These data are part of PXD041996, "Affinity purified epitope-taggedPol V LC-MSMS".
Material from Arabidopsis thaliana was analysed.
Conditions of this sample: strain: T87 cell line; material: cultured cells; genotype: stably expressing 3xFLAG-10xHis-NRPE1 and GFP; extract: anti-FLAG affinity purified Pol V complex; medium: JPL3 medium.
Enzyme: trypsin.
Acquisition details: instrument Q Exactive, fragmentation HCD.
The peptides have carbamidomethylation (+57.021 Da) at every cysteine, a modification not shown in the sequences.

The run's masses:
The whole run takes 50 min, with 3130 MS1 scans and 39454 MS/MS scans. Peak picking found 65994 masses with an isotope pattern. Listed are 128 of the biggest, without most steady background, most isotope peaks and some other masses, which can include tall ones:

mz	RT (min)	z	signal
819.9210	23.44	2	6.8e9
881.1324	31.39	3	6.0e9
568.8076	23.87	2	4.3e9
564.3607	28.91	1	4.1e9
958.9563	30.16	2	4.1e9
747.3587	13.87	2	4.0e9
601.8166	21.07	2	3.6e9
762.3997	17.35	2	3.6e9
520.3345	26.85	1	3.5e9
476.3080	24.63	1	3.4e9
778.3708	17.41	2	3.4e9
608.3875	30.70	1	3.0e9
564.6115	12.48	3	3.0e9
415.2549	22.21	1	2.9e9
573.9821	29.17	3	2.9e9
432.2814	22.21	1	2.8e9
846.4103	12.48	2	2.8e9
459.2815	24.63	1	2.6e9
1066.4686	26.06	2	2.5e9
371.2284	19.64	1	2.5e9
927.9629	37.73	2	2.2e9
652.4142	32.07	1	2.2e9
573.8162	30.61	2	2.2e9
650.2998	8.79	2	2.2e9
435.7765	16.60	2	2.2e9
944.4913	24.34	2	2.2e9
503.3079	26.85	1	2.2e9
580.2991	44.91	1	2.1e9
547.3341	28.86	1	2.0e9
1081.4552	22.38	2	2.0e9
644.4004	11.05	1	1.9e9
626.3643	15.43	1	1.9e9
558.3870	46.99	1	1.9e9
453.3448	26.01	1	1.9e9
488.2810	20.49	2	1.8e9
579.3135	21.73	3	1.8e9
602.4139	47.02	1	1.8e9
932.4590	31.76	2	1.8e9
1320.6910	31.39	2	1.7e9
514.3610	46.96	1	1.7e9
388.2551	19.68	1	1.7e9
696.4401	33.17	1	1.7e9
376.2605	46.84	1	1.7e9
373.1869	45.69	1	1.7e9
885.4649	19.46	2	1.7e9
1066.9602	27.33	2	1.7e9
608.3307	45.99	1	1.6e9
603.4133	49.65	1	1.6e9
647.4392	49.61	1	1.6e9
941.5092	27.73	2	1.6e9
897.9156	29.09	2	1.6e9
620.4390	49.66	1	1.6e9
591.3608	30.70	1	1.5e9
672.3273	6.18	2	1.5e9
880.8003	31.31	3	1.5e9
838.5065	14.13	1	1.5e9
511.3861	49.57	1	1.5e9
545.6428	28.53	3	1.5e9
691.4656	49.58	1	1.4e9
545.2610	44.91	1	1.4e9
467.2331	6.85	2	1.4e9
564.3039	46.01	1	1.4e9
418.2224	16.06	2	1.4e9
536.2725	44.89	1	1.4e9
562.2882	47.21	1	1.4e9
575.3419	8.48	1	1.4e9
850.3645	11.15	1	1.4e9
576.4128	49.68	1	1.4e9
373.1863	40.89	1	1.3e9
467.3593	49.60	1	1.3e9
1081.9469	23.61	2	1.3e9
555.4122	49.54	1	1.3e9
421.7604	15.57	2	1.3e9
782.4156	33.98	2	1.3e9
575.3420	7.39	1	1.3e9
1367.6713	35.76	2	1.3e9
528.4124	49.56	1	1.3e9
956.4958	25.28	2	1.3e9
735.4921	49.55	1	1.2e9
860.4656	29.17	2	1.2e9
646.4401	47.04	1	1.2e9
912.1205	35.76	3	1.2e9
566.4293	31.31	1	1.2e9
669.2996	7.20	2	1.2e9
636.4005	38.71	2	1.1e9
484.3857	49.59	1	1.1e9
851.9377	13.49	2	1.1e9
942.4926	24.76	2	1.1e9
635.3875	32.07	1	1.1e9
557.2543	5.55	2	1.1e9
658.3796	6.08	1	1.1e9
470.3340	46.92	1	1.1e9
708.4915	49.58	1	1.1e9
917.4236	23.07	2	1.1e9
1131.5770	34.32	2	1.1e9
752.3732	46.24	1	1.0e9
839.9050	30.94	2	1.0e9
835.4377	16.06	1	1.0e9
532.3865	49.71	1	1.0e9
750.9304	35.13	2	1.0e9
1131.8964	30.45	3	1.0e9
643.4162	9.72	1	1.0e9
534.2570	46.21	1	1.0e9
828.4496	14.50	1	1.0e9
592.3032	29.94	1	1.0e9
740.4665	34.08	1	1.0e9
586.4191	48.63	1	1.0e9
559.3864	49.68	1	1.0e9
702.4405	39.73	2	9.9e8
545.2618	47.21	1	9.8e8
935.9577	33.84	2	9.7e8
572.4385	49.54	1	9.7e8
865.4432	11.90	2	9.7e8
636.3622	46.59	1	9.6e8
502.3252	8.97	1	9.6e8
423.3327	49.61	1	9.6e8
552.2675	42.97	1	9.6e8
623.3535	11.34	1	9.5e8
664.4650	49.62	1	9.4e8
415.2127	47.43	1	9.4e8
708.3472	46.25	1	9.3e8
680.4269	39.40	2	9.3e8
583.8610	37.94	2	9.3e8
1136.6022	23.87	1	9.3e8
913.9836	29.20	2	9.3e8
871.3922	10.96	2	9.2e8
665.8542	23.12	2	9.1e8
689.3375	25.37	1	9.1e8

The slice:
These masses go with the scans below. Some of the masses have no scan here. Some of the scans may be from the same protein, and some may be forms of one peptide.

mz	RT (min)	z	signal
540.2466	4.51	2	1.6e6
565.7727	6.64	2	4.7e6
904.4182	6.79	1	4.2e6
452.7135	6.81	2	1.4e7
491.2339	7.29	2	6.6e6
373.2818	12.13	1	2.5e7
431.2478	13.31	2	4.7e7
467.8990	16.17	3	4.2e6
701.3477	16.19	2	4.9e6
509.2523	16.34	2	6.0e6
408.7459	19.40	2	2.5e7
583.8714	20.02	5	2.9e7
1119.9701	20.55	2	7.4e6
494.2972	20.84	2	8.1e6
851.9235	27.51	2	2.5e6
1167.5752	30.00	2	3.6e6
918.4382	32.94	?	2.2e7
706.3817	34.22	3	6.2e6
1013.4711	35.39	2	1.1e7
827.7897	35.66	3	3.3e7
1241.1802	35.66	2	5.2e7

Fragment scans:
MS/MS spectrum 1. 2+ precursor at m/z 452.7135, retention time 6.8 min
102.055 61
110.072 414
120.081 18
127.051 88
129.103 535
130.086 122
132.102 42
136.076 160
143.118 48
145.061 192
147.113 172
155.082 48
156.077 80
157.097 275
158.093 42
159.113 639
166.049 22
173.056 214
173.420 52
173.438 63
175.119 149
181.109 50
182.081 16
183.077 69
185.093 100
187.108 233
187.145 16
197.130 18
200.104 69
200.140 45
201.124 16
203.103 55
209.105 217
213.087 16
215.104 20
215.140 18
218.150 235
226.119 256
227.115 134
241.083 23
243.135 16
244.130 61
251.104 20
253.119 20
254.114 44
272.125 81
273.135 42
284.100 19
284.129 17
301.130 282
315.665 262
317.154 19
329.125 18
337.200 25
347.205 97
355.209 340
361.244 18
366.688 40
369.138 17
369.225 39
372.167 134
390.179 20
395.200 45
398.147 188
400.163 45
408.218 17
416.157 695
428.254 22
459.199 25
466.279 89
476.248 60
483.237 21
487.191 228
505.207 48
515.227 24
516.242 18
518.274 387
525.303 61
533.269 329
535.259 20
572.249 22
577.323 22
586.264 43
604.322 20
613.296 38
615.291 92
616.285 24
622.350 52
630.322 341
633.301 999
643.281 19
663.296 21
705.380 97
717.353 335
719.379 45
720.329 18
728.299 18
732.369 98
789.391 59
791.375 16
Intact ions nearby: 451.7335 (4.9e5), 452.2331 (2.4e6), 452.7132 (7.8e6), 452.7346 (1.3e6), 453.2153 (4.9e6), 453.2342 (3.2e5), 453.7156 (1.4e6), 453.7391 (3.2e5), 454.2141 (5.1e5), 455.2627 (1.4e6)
Candidates:
#1 DGVDYHAK: 99%
Fragment ions:
633.301 → y5
416.157 → int. DYH
129.103 → y1-18
110.072 → imm(H)
518.274 → y4
355.209 → y3
218.150 → y2
173.056 → b2
145.061 → a2
147.113 → y1
136.076 → imm(Y)
372.167 → int. YHA
130.086 → y1-17
732.369 → y6
615.291 → y5-18
272.125 → b3
244.130 → a3
789.391 → y7
200.140 → y2-18
395.200 → y7^2+
254.114 → b3-18
366.688 → y6^2+
337.200 → y3-18
515.227 → int. VDYH
317.154 → y5^2+
369.138 → b4-18
201.124 → y2-17

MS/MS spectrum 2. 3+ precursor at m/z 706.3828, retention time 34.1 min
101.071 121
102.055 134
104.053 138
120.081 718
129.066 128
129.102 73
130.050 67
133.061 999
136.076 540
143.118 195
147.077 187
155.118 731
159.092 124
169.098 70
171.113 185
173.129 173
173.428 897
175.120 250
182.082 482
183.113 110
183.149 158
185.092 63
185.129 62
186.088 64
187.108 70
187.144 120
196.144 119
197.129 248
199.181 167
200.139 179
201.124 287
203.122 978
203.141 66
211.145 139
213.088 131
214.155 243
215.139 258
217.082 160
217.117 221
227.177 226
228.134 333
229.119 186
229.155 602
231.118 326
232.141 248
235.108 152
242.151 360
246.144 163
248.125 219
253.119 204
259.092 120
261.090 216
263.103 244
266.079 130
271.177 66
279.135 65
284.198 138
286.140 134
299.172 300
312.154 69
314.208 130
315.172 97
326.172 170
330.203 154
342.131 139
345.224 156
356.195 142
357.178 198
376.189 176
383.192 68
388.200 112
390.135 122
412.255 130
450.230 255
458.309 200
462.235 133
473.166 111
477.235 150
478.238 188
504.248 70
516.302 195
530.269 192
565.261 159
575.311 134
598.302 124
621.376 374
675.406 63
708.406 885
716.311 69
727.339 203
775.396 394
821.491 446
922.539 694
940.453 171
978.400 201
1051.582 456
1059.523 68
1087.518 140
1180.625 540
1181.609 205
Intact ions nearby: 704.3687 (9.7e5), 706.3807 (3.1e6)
Candidates: no confident match

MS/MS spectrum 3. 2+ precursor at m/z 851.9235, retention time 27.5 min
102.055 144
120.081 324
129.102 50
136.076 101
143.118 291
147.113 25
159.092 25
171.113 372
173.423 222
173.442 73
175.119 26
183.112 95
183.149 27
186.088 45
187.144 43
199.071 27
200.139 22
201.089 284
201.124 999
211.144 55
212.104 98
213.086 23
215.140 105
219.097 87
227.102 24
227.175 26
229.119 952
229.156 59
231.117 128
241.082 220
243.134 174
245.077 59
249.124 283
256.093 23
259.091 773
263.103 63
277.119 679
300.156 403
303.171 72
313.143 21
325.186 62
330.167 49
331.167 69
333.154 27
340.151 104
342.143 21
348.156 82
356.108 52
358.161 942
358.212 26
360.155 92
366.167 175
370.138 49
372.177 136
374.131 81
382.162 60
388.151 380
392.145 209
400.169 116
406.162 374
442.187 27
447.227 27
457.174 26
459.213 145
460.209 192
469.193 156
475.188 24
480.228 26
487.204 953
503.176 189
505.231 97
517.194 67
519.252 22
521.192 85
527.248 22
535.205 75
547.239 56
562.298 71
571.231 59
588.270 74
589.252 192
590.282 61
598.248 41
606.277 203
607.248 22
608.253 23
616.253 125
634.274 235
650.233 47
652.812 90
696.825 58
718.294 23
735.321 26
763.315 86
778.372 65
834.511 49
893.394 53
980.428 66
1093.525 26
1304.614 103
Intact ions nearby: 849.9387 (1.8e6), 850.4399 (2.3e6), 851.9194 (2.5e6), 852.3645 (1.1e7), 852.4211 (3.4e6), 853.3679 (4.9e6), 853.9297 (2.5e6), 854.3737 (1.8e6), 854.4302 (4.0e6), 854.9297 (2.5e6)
Candidates:
#1 AVEVPNLSDSEWQTK: 80%
Fragment ions:
300.156 → b3
171.113 → b2
143.118 → a2
102.055 → imm(E)
1304.614 → y11
652.812 → y11^2+
562.298 → y4
980.428 → y8
778.372 → y6
893.394 → y7
129.102 → y1-18
358.212 → y3-18
1093.525 → y9
147.113 → y1
159.092 → imm(W)

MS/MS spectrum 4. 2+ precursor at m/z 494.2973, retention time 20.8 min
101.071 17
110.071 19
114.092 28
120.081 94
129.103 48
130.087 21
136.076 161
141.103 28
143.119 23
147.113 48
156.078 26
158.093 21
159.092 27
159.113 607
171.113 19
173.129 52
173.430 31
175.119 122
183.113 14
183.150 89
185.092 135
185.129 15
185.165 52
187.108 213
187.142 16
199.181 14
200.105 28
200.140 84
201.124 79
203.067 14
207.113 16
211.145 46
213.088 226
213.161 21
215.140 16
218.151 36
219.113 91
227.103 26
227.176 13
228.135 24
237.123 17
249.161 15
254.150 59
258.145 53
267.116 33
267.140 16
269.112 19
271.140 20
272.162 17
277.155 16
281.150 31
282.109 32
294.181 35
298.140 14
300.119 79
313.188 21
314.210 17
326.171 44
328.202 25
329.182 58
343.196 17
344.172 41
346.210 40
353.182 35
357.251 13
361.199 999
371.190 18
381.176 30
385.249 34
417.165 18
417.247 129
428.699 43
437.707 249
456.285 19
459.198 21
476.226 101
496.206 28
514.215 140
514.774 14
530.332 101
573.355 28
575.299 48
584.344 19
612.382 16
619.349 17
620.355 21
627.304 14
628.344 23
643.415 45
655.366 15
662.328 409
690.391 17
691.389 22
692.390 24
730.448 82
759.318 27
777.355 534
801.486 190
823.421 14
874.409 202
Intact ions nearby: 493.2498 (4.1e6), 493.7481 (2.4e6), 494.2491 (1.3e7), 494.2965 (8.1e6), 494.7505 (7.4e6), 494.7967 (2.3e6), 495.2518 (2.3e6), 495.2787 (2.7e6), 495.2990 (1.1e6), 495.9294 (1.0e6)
Candidates:
#1 SVASLIAQAK: 99%
Fragment ions:
159.113 → a2
187.108 → b2
801.486 → y8
417.247 → y4
530.332 → y5
200.140 → y2-18
730.448 → y7
201.124 → y2-17
254.150 → int. ASL-18
329.182 → y3-17
258.145 → b3
147.113 → y1
129.103 → y1-18
643.415 → y6
346.210 → y3
218.151 → y2
385.249 → int. ASLI
328.202 → y3-18
130.087 → y1-17
313.188 → int. IAQ
271.140 → int. AQA
272.162 → int. ASL
314.210 → int. SLI
101.071 → imm(Q)

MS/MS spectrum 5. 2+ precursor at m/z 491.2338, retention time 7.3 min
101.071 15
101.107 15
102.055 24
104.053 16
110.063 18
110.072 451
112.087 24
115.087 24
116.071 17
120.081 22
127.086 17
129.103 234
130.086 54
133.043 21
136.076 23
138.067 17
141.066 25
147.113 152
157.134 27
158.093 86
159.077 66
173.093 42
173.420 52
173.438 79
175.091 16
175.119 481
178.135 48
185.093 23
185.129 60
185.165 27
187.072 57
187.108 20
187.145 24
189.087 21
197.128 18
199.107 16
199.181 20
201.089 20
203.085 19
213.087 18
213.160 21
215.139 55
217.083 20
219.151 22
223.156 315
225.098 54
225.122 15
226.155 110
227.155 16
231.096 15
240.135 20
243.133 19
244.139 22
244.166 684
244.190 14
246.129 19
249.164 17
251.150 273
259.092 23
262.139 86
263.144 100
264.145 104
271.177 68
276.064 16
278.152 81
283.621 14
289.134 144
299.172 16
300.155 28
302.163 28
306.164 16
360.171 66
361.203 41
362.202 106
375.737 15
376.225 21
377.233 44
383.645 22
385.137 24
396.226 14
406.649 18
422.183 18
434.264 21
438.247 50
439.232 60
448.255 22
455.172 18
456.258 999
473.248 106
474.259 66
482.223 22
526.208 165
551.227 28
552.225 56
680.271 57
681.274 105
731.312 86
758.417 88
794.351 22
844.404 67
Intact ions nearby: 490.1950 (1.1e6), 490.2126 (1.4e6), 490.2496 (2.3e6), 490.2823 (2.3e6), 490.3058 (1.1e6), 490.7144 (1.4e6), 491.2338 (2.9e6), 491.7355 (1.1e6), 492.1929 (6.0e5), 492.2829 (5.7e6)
Candidates:
#1 HLCDPPSR: 85%
Fragment ions:
456.258 → y4
175.119 → y1
110.072 → imm(H)
223.156 → a2
251.150 → b2
526.208 → b4
158.093 → y1-17
731.312 → y6
844.404 → y7
439.232 → y4-17
438.247 → y4-18
112.087 → imm(R-17)
185.093 → int. PS
482.223 → parent-18^2+
244.139 → y2-18
133.043 → imm(C(cam))
213.087 → int. DP
276.064 → int. CD

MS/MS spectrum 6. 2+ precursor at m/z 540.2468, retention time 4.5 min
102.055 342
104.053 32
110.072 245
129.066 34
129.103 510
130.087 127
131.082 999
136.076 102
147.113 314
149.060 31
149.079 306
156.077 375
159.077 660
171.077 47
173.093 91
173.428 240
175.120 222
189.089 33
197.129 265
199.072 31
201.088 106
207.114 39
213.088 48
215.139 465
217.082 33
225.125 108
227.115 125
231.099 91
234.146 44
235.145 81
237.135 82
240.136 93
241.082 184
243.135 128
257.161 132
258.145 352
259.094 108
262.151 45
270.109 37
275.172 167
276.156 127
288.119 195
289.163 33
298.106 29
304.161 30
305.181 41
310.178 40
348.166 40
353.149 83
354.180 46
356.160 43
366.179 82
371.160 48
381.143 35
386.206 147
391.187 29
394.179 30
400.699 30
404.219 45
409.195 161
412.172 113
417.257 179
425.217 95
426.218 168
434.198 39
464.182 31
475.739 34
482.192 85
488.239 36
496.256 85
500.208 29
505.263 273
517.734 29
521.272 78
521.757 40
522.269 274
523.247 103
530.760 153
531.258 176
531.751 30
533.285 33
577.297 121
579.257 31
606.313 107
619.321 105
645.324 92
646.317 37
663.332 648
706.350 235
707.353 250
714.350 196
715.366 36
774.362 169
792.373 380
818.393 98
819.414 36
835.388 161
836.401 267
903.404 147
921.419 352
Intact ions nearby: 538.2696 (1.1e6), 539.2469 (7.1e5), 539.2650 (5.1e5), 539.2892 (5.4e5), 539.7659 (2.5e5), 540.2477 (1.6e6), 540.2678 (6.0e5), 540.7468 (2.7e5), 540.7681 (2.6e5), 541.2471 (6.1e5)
Candidates:
#1 SAEEGTTEQK: 99%
Fragment ions:
131.082 → a2
159.077 → b2
663.332 → y6
129.103 → y1-18
792.373 → y7
921.419 → y8
258.145 → y2-17
102.055 → imm(E)
147.113 → y1
505.263 → y4
288.119 → b3
774.362 → y7-18
275.172 → y2
903.404 → y8-18
386.206 → y3-18
257.161 → y2-18
130.087 → y1-17
606.313 → y5
645.324 → y6-18
404.219 → y3
270.109 → b3-18
488.239 → y4-17

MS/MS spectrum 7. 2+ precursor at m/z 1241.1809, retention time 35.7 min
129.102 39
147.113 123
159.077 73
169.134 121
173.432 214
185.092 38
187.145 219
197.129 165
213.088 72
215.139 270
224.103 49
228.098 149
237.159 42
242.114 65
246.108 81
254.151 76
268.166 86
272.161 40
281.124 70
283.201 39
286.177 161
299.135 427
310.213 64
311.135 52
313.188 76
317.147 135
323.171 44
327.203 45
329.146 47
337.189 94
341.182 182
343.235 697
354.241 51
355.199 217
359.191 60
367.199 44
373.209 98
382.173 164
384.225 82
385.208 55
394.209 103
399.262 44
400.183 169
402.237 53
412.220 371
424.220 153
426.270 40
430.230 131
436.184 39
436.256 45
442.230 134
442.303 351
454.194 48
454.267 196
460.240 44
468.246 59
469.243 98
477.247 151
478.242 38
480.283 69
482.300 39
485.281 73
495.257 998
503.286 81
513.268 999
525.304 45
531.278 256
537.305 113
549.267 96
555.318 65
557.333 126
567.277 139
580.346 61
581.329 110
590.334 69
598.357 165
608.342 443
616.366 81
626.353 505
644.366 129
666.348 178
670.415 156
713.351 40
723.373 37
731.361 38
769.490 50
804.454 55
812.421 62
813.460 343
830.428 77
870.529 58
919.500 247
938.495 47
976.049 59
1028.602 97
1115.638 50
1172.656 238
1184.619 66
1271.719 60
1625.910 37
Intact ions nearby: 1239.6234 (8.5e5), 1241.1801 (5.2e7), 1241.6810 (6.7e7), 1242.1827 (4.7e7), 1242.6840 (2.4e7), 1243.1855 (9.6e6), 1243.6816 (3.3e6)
Candidates:
#1 TIASGTIPDPGSLVGSGTTVLDVPVK: 99%
Fragment ions:
513.268 → b6-18
343.235 → y3
626.353 → b7-18
412.220 → b5-18
442.303 → y4
813.460 → y17^2+
215.139 → b2
531.278 → b6
919.500 → y19^2+
1172.656 → y12
187.145 → a2
355.199 → b4-18
454.267 → int. PGSLV
197.129 → b2-18
286.177 → b3
670.415 → y6
228.098 → int. SGT-18
567.277 → int. PDPGSL
317.147 → int. ASGT
430.230 → b5
644.366 → b7
557.333 → y5
147.113 → y1
373.209 → b4
1028.602 → y10
268.166 → b3-18
246.108 → int. SGT
503.286 → a6
616.366 → a7
254.151 → int. IAS-18
159.077 → int. AS
213.088 → int. PD
242.114 → int. PGS
359.191 → int. SGTI
1271.719 → y13
976.049 → y20^2+
870.529 → y8
804.454 → y17-18^2+
402.237 → a5
769.490 → y7
1115.638 → y11
224.103 → int. PGS-18
454.194 → int. PDPGS
272.161 → int. IAS
129.102 → y1-18
185.092 → int. PD-28
1625.910 → y17

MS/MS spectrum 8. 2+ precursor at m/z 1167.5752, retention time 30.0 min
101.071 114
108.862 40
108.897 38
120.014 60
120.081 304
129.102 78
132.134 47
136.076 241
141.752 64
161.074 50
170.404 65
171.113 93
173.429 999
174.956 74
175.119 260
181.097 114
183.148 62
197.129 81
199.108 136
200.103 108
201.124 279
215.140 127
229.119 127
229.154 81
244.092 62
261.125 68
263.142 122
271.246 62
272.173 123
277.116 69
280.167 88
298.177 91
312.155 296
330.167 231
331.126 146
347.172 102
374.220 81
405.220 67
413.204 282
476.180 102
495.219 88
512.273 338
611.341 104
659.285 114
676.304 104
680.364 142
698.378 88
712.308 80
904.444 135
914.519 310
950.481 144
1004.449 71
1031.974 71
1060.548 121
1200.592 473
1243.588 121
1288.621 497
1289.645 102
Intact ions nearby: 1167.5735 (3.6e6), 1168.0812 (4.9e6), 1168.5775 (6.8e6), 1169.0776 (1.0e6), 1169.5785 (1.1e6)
Candidates: not identified

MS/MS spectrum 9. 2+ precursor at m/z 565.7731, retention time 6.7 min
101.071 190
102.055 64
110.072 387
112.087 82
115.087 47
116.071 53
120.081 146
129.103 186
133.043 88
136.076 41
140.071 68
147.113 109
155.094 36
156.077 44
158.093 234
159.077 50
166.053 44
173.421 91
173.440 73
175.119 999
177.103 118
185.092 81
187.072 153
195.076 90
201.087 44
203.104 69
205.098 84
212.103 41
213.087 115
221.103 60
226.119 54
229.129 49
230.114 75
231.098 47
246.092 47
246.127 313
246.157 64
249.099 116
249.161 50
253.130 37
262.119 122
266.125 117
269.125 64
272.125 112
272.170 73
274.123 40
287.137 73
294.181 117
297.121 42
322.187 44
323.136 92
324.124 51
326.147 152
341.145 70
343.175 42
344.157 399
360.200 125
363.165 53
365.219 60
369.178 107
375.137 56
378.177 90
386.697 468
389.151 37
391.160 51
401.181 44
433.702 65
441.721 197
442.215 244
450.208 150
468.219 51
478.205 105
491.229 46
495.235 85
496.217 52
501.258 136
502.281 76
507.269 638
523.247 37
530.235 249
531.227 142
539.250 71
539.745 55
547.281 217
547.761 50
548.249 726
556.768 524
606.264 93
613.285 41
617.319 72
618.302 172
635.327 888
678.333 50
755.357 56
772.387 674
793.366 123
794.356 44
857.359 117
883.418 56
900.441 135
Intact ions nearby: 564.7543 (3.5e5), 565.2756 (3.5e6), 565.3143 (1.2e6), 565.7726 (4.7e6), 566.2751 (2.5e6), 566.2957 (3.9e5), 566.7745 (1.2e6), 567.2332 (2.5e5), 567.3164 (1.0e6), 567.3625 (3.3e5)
Candidates:
#1 ETQHQFNAR: 99%
Fragment ions:
175.119 → y1
635.327 → y5
772.387 → y6
507.269 → y4
556.768 → parent-18^2+
386.697 → y6^2+
110.072 → imm(H)
442.215 → y7-17^2+
158.093 → y1-17
101.071 → imm(Q)
618.302 → y5-17
120.081 → imm(F)
900.441 → y7
360.200 → y3
262.119 → int. FN
266.125 → int. QH
213.087 → b2-18
478.205 → b4-18
606.264 → b5-18
495.235 → int. TQHQ
112.087 → imm(R-17)
230.114 → int. TQ
341.145 → b3-18
203.104 → a2
102.055 → a1
246.157 → y2
883.418 → y7-17
755.357 → y6-17
496.217 → b4
468.219 → a4
229.129 → y2-17
231.098 → b2
343.175 → y3-17
212.103 → int. TQ-18

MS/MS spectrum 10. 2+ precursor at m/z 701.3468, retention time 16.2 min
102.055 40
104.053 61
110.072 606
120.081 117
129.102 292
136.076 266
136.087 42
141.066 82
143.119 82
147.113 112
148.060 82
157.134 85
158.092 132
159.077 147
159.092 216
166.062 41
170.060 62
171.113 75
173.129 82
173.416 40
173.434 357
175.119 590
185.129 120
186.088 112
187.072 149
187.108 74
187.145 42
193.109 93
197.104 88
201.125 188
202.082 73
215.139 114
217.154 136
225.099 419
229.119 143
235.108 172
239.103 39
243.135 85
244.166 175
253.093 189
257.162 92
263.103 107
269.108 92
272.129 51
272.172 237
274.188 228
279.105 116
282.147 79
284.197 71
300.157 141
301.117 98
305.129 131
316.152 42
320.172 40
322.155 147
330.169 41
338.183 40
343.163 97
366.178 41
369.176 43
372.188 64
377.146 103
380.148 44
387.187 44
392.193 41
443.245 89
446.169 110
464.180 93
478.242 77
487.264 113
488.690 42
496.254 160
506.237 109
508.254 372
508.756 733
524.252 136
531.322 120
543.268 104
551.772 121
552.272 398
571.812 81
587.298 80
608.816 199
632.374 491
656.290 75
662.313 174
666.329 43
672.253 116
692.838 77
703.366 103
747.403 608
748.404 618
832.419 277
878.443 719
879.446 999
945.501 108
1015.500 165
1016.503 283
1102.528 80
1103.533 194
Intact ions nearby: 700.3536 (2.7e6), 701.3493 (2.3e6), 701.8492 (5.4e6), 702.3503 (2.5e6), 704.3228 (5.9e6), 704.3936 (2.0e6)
Candidates:
#1 ADISHMDTSAVVR: 99%
Fragment ions:
878.443 → y8
747.403 → y7
110.072 → imm(H)
175.119 → y1
632.374 → y6
508.254 → y9^2+
274.188 → y2
1015.500 → y9
496.254 → a5
187.072 → b2
159.077 → a2
300.157 → b3
524.252 → b5
158.092 → y1-17
551.772 → y10^2+
531.322 → y5
506.237 → b5-18
257.162 → y2-17
1102.528 → y10
282.147 → b3-18
692.838 → parent-17^2+
104.053 → imm(M)
387.187 → b4
369.176 → b4-18
316.152 → int. DIS
320.172 → int. ISH-18
338.183 → int. ISH

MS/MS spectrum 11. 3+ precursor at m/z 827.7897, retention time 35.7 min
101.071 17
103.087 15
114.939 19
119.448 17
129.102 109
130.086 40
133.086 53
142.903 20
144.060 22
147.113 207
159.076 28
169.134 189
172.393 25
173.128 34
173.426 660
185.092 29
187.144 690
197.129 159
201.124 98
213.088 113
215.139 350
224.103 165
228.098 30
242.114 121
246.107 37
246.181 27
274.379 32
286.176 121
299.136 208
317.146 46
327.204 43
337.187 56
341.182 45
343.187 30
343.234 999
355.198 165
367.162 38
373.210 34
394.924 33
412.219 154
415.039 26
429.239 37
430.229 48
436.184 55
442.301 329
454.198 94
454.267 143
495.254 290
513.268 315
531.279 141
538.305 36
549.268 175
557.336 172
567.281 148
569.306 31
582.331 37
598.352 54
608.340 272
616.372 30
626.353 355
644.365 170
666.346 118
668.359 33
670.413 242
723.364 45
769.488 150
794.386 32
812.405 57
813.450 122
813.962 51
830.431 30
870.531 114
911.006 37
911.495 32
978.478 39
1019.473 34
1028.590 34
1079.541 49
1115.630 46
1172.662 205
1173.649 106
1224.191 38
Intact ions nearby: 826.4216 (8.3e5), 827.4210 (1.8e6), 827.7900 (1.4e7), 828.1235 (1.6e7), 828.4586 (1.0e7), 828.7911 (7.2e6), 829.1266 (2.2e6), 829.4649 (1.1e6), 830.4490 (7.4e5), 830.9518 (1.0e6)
The same neutral mass as scan 7, in a different charge state and at about the same time. Recurring here: that scan's y5, y6, y7, y8, y10, y11, y12 and y17^2+.
Candidates:
#1 TIASGTIPDPGSLVGSGTTVLDVPVK: 99%
Fragment ions:
343.234 → y3
187.144 → a2
626.353 → b7-18
215.139 → b2
442.301 → y4
513.268 → b6-18
670.413 → y6
147.113 → y1
1172.662 → y12
557.336 → y5
644.365 → b7
355.198 → b4-18
224.103 → int. PGS-18
197.129 → b2-18
412.219 → b5-18
769.488 → y7
567.281 → int. PDPGSL
454.267 → int. PGSLV
531.279 → b6
813.450 → y17^2+
242.114 → int. PGS
286.176 → b3
870.531 → y8
213.088 → int. PD
129.102 → y1-18
201.124 → int. SL
1079.541 → b12-18
430.229 → b5
317.146 → int. ASGT
1115.630 → y11
130.086 → y1-17
367.162 → int. PDPG
246.107 → int. SGT
173.128 → int. SL-28
373.210 → b4
1028.590 → y10
228.098 → int. SGT-18
185.092 → int. PD-28
159.076 → int. AS
246.181 → y2

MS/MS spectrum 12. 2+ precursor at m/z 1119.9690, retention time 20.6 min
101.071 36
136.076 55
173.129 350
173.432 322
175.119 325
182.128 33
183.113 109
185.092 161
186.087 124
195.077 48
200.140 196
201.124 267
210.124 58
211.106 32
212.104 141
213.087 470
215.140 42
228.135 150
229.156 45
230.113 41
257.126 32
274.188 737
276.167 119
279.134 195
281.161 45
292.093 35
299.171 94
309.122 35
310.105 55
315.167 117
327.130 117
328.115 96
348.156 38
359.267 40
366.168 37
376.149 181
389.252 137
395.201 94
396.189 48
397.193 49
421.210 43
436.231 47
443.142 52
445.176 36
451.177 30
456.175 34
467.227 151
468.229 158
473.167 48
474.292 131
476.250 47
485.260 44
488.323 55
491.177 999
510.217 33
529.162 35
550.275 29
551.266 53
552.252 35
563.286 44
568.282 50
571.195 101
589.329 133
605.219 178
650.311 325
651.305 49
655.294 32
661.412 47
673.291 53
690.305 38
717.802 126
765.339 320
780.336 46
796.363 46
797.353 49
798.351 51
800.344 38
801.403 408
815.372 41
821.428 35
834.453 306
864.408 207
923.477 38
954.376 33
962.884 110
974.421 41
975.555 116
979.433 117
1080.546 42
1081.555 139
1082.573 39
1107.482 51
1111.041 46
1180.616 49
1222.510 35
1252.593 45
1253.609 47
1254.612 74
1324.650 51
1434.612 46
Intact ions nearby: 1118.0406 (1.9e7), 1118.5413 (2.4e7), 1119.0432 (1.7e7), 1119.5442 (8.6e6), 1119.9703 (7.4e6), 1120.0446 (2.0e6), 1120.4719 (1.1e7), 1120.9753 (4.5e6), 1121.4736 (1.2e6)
Candidates:
#1 SLNPDYDPDDQDVDSSSDVR: 99%
Fragment ions:
491.177 → int. PDYD
274.188 → y2
173.129 → a2
175.119 → y1
650.311 → y6
765.339 → y7
201.124 → b2
864.408 → y8
376.149 → int. PDY
717.802 → y13^2+
327.130 → int. NPD
979.433 → y9
315.167 → b3
962.884 → y17^2+
183.113 → b2-18
328.115 → int. DPD
136.076 → imm(Y)
673.291 → b6-17
443.142 → int. DPDD
1107.482 → y10
476.250 → y4
1434.612 → y13
563.286 → y5
690.305 → b6
101.071 → imm(Q)
1222.510 → y11
456.175 → int. PDDQ
510.217 → b5-17
954.376 → y17-17^2+

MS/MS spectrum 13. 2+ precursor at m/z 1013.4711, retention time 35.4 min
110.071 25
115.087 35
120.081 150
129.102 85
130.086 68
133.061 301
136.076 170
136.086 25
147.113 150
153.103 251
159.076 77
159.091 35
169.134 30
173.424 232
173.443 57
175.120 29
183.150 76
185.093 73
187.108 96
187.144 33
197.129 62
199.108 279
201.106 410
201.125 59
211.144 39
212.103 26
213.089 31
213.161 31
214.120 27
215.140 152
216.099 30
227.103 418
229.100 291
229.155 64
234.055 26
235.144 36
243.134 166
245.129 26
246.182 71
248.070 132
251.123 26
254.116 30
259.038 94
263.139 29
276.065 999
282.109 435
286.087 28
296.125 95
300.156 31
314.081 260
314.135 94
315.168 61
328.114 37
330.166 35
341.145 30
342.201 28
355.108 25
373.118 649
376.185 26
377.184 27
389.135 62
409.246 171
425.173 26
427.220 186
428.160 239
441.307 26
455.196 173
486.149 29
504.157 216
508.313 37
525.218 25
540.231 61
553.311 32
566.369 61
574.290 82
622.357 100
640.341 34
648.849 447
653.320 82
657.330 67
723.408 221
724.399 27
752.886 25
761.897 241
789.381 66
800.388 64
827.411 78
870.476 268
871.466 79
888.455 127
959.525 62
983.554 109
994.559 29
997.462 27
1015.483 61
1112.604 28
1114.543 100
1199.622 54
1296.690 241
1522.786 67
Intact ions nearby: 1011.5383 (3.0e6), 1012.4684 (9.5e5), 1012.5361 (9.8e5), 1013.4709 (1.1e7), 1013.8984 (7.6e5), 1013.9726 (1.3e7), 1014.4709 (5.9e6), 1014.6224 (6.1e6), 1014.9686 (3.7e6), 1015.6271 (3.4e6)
Candidates:
#1 DCPMPEPSELFTNVYVK: 99%
Fragment ions:
276.065 → b2
373.118 → b3
648.849 → y11^2+
227.103 → int. PE
201.106 → int. PM-28
229.100 → int. PM
199.108 → int. PE-28
870.476 → y7
761.897 → y13^2+
1296.690 → y11
723.408 → y6
504.157 → b4
427.220 → int. PSEL
455.196 → int. PMPE
409.246 → y3
136.076 → imm(Y)
243.134 → int. EL
215.140 → int. EL-28
120.081 → imm(F)
147.113 → y1
248.070 → a2
983.554 → y8
622.357 → y5
296.125 → int. EPS-18
314.135 → int. EPS
129.102 → y1-18
653.320 → int. PEPSEL
574.290 → int. PSELF
827.411 → y14^2+
185.093 → int. PS
246.182 → y2
130.086 → y1-17
1522.786 → y13
229.155 → y2-17
389.135 → int. CPM
540.231 → int. PEPSE
315.168 → int. TNV
1199.622 → y10
508.313 → y4
235.144 → int. VY-28
330.166 → int. SEL
640.341 → y11-17^2+
216.099 → int. TN
486.149 → b4-18
263.139 → int. VY
1112.604 → y9
377.184 → int. NVY
214.120 → int. NV
355.108 → b3-18
752.886 → y13-18^2+

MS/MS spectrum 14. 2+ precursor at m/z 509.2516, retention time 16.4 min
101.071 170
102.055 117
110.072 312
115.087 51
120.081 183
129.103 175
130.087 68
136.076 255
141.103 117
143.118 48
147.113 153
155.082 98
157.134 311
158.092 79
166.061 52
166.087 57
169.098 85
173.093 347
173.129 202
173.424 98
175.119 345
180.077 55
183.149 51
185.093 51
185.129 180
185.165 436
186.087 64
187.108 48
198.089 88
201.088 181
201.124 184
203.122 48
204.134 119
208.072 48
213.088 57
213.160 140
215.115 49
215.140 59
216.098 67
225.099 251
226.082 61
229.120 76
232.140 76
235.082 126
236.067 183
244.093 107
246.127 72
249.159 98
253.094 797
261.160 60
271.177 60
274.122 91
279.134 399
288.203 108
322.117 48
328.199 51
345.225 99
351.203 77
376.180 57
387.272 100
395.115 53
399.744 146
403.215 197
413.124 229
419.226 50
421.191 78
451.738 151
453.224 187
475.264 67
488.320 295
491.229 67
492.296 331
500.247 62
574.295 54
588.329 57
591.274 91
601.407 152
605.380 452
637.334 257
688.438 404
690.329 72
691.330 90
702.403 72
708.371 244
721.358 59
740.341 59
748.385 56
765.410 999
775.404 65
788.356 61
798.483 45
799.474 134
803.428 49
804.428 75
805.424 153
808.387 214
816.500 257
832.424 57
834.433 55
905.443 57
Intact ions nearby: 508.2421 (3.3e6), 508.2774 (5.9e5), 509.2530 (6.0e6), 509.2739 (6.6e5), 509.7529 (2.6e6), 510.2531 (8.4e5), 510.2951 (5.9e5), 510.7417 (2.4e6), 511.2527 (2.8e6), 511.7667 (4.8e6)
Candidates:
#1 DHCIFLGR: 99%
Fragment ions:
765.410 → y6
253.094 → b2
605.380 → y5
175.119 → y1
492.296 → y4
110.072 → imm(H)
225.099 → a2
413.124 → b3
120.081 → imm(F)
451.738 → y7^2+
235.082 → b2-18
345.225 → y3
158.092 → y1-17
421.191 → int. CIF
232.140 → y2
475.264 → y4-17
500.247 → parent-18^2+
748.385 → y6-17
395.115 → b3-18
328.199 → y3-17
215.115 → y2-17

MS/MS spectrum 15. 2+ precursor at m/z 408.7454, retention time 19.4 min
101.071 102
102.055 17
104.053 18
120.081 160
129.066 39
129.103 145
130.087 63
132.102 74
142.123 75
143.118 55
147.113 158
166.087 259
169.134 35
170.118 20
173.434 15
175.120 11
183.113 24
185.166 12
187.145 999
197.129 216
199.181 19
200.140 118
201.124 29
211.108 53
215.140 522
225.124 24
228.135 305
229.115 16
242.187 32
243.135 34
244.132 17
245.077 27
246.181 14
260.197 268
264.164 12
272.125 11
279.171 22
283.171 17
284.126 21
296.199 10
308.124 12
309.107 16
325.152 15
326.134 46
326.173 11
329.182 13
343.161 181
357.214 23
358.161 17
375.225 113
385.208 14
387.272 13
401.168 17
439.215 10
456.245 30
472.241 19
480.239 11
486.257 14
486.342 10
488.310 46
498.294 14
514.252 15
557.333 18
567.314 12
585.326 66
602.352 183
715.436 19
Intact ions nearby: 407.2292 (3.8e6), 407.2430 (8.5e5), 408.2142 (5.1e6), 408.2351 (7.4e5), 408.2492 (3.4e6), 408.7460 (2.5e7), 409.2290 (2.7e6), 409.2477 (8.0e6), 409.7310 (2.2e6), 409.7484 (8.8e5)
Candidates: not identified

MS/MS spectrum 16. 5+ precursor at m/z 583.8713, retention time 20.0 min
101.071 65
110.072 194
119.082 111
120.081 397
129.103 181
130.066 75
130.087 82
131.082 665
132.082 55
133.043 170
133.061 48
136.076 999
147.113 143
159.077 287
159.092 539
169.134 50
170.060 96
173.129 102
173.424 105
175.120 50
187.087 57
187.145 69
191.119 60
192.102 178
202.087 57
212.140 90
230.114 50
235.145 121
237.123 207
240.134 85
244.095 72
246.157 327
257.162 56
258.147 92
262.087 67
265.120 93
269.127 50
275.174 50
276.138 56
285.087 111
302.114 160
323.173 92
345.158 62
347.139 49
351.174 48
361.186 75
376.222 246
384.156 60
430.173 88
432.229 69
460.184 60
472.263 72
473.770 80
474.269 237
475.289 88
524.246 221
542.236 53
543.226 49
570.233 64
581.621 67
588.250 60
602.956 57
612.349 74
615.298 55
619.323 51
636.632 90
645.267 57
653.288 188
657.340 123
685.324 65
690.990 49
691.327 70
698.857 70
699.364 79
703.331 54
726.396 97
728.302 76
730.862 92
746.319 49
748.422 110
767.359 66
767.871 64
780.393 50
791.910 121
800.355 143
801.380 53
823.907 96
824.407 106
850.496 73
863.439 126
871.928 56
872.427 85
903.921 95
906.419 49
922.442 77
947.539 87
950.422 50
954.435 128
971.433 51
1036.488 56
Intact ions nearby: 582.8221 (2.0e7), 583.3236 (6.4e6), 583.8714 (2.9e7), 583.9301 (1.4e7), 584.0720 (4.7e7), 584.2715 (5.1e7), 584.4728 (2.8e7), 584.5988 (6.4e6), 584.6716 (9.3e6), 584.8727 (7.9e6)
Candidates: no confident match

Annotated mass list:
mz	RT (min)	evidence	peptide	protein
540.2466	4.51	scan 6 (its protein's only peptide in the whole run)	SAEEGTTEQK	LA1 (rests on one peptide)
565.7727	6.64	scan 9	ETQHQFNAR	UBP13 (or a close relative)
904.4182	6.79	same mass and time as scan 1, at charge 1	DGVDYHAK	At2g46140
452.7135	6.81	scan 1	DGVDYHAK	At2g46140
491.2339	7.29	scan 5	HLCDPPSR	E1 ALPHA
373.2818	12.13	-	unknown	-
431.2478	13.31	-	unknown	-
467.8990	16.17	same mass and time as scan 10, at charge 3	ADISHMDTSAVVR	PMDH1
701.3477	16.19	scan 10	ADISHMDTSAVVR	PMDH1
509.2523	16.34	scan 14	DHCIFLGR	E1 ALPHA
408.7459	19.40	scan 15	unknown	-
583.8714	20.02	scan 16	unknown	-
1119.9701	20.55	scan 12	SLNPDYDPDDQDVDSSSDVR	pyruvate dehydrogenase (acetyl-transferring) (A0A7G2EFE5)
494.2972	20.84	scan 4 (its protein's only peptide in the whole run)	SVASLIAQAK	ATI2 (rests on one peptide)
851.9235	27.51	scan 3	AVEVPNLSDSEWQTK (uncertain)	At3g15360, if the peptide is right
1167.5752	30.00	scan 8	unknown	-
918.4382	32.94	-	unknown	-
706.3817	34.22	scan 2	unknown	-
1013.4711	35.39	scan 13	DCPMPEPSELFTNVYVK	E1 ALPHA
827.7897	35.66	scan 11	TIASGTIPDPGSLVGSGTTVLDVPVK	At2g46140
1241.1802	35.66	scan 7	TIASGTIPDPGSLVGSGTTVLDVPVK	At2g46140

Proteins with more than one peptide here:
- Scans 1, 7 and 11: 2 peptides of Desiccation-related protein At2g46140 (At2g46140, O82355). These scans cover residues 52-59 and 85-110 of its 166 residues.
- Scans 5, 13 and 14: 3 peptides of Pyruvate dehydrogenase E1 component subunit alpha-1, mitochondrial (E1 ALPHA, P52901). These scans cover residues 43-50, 118-125 and 354-370 of its 389 residues.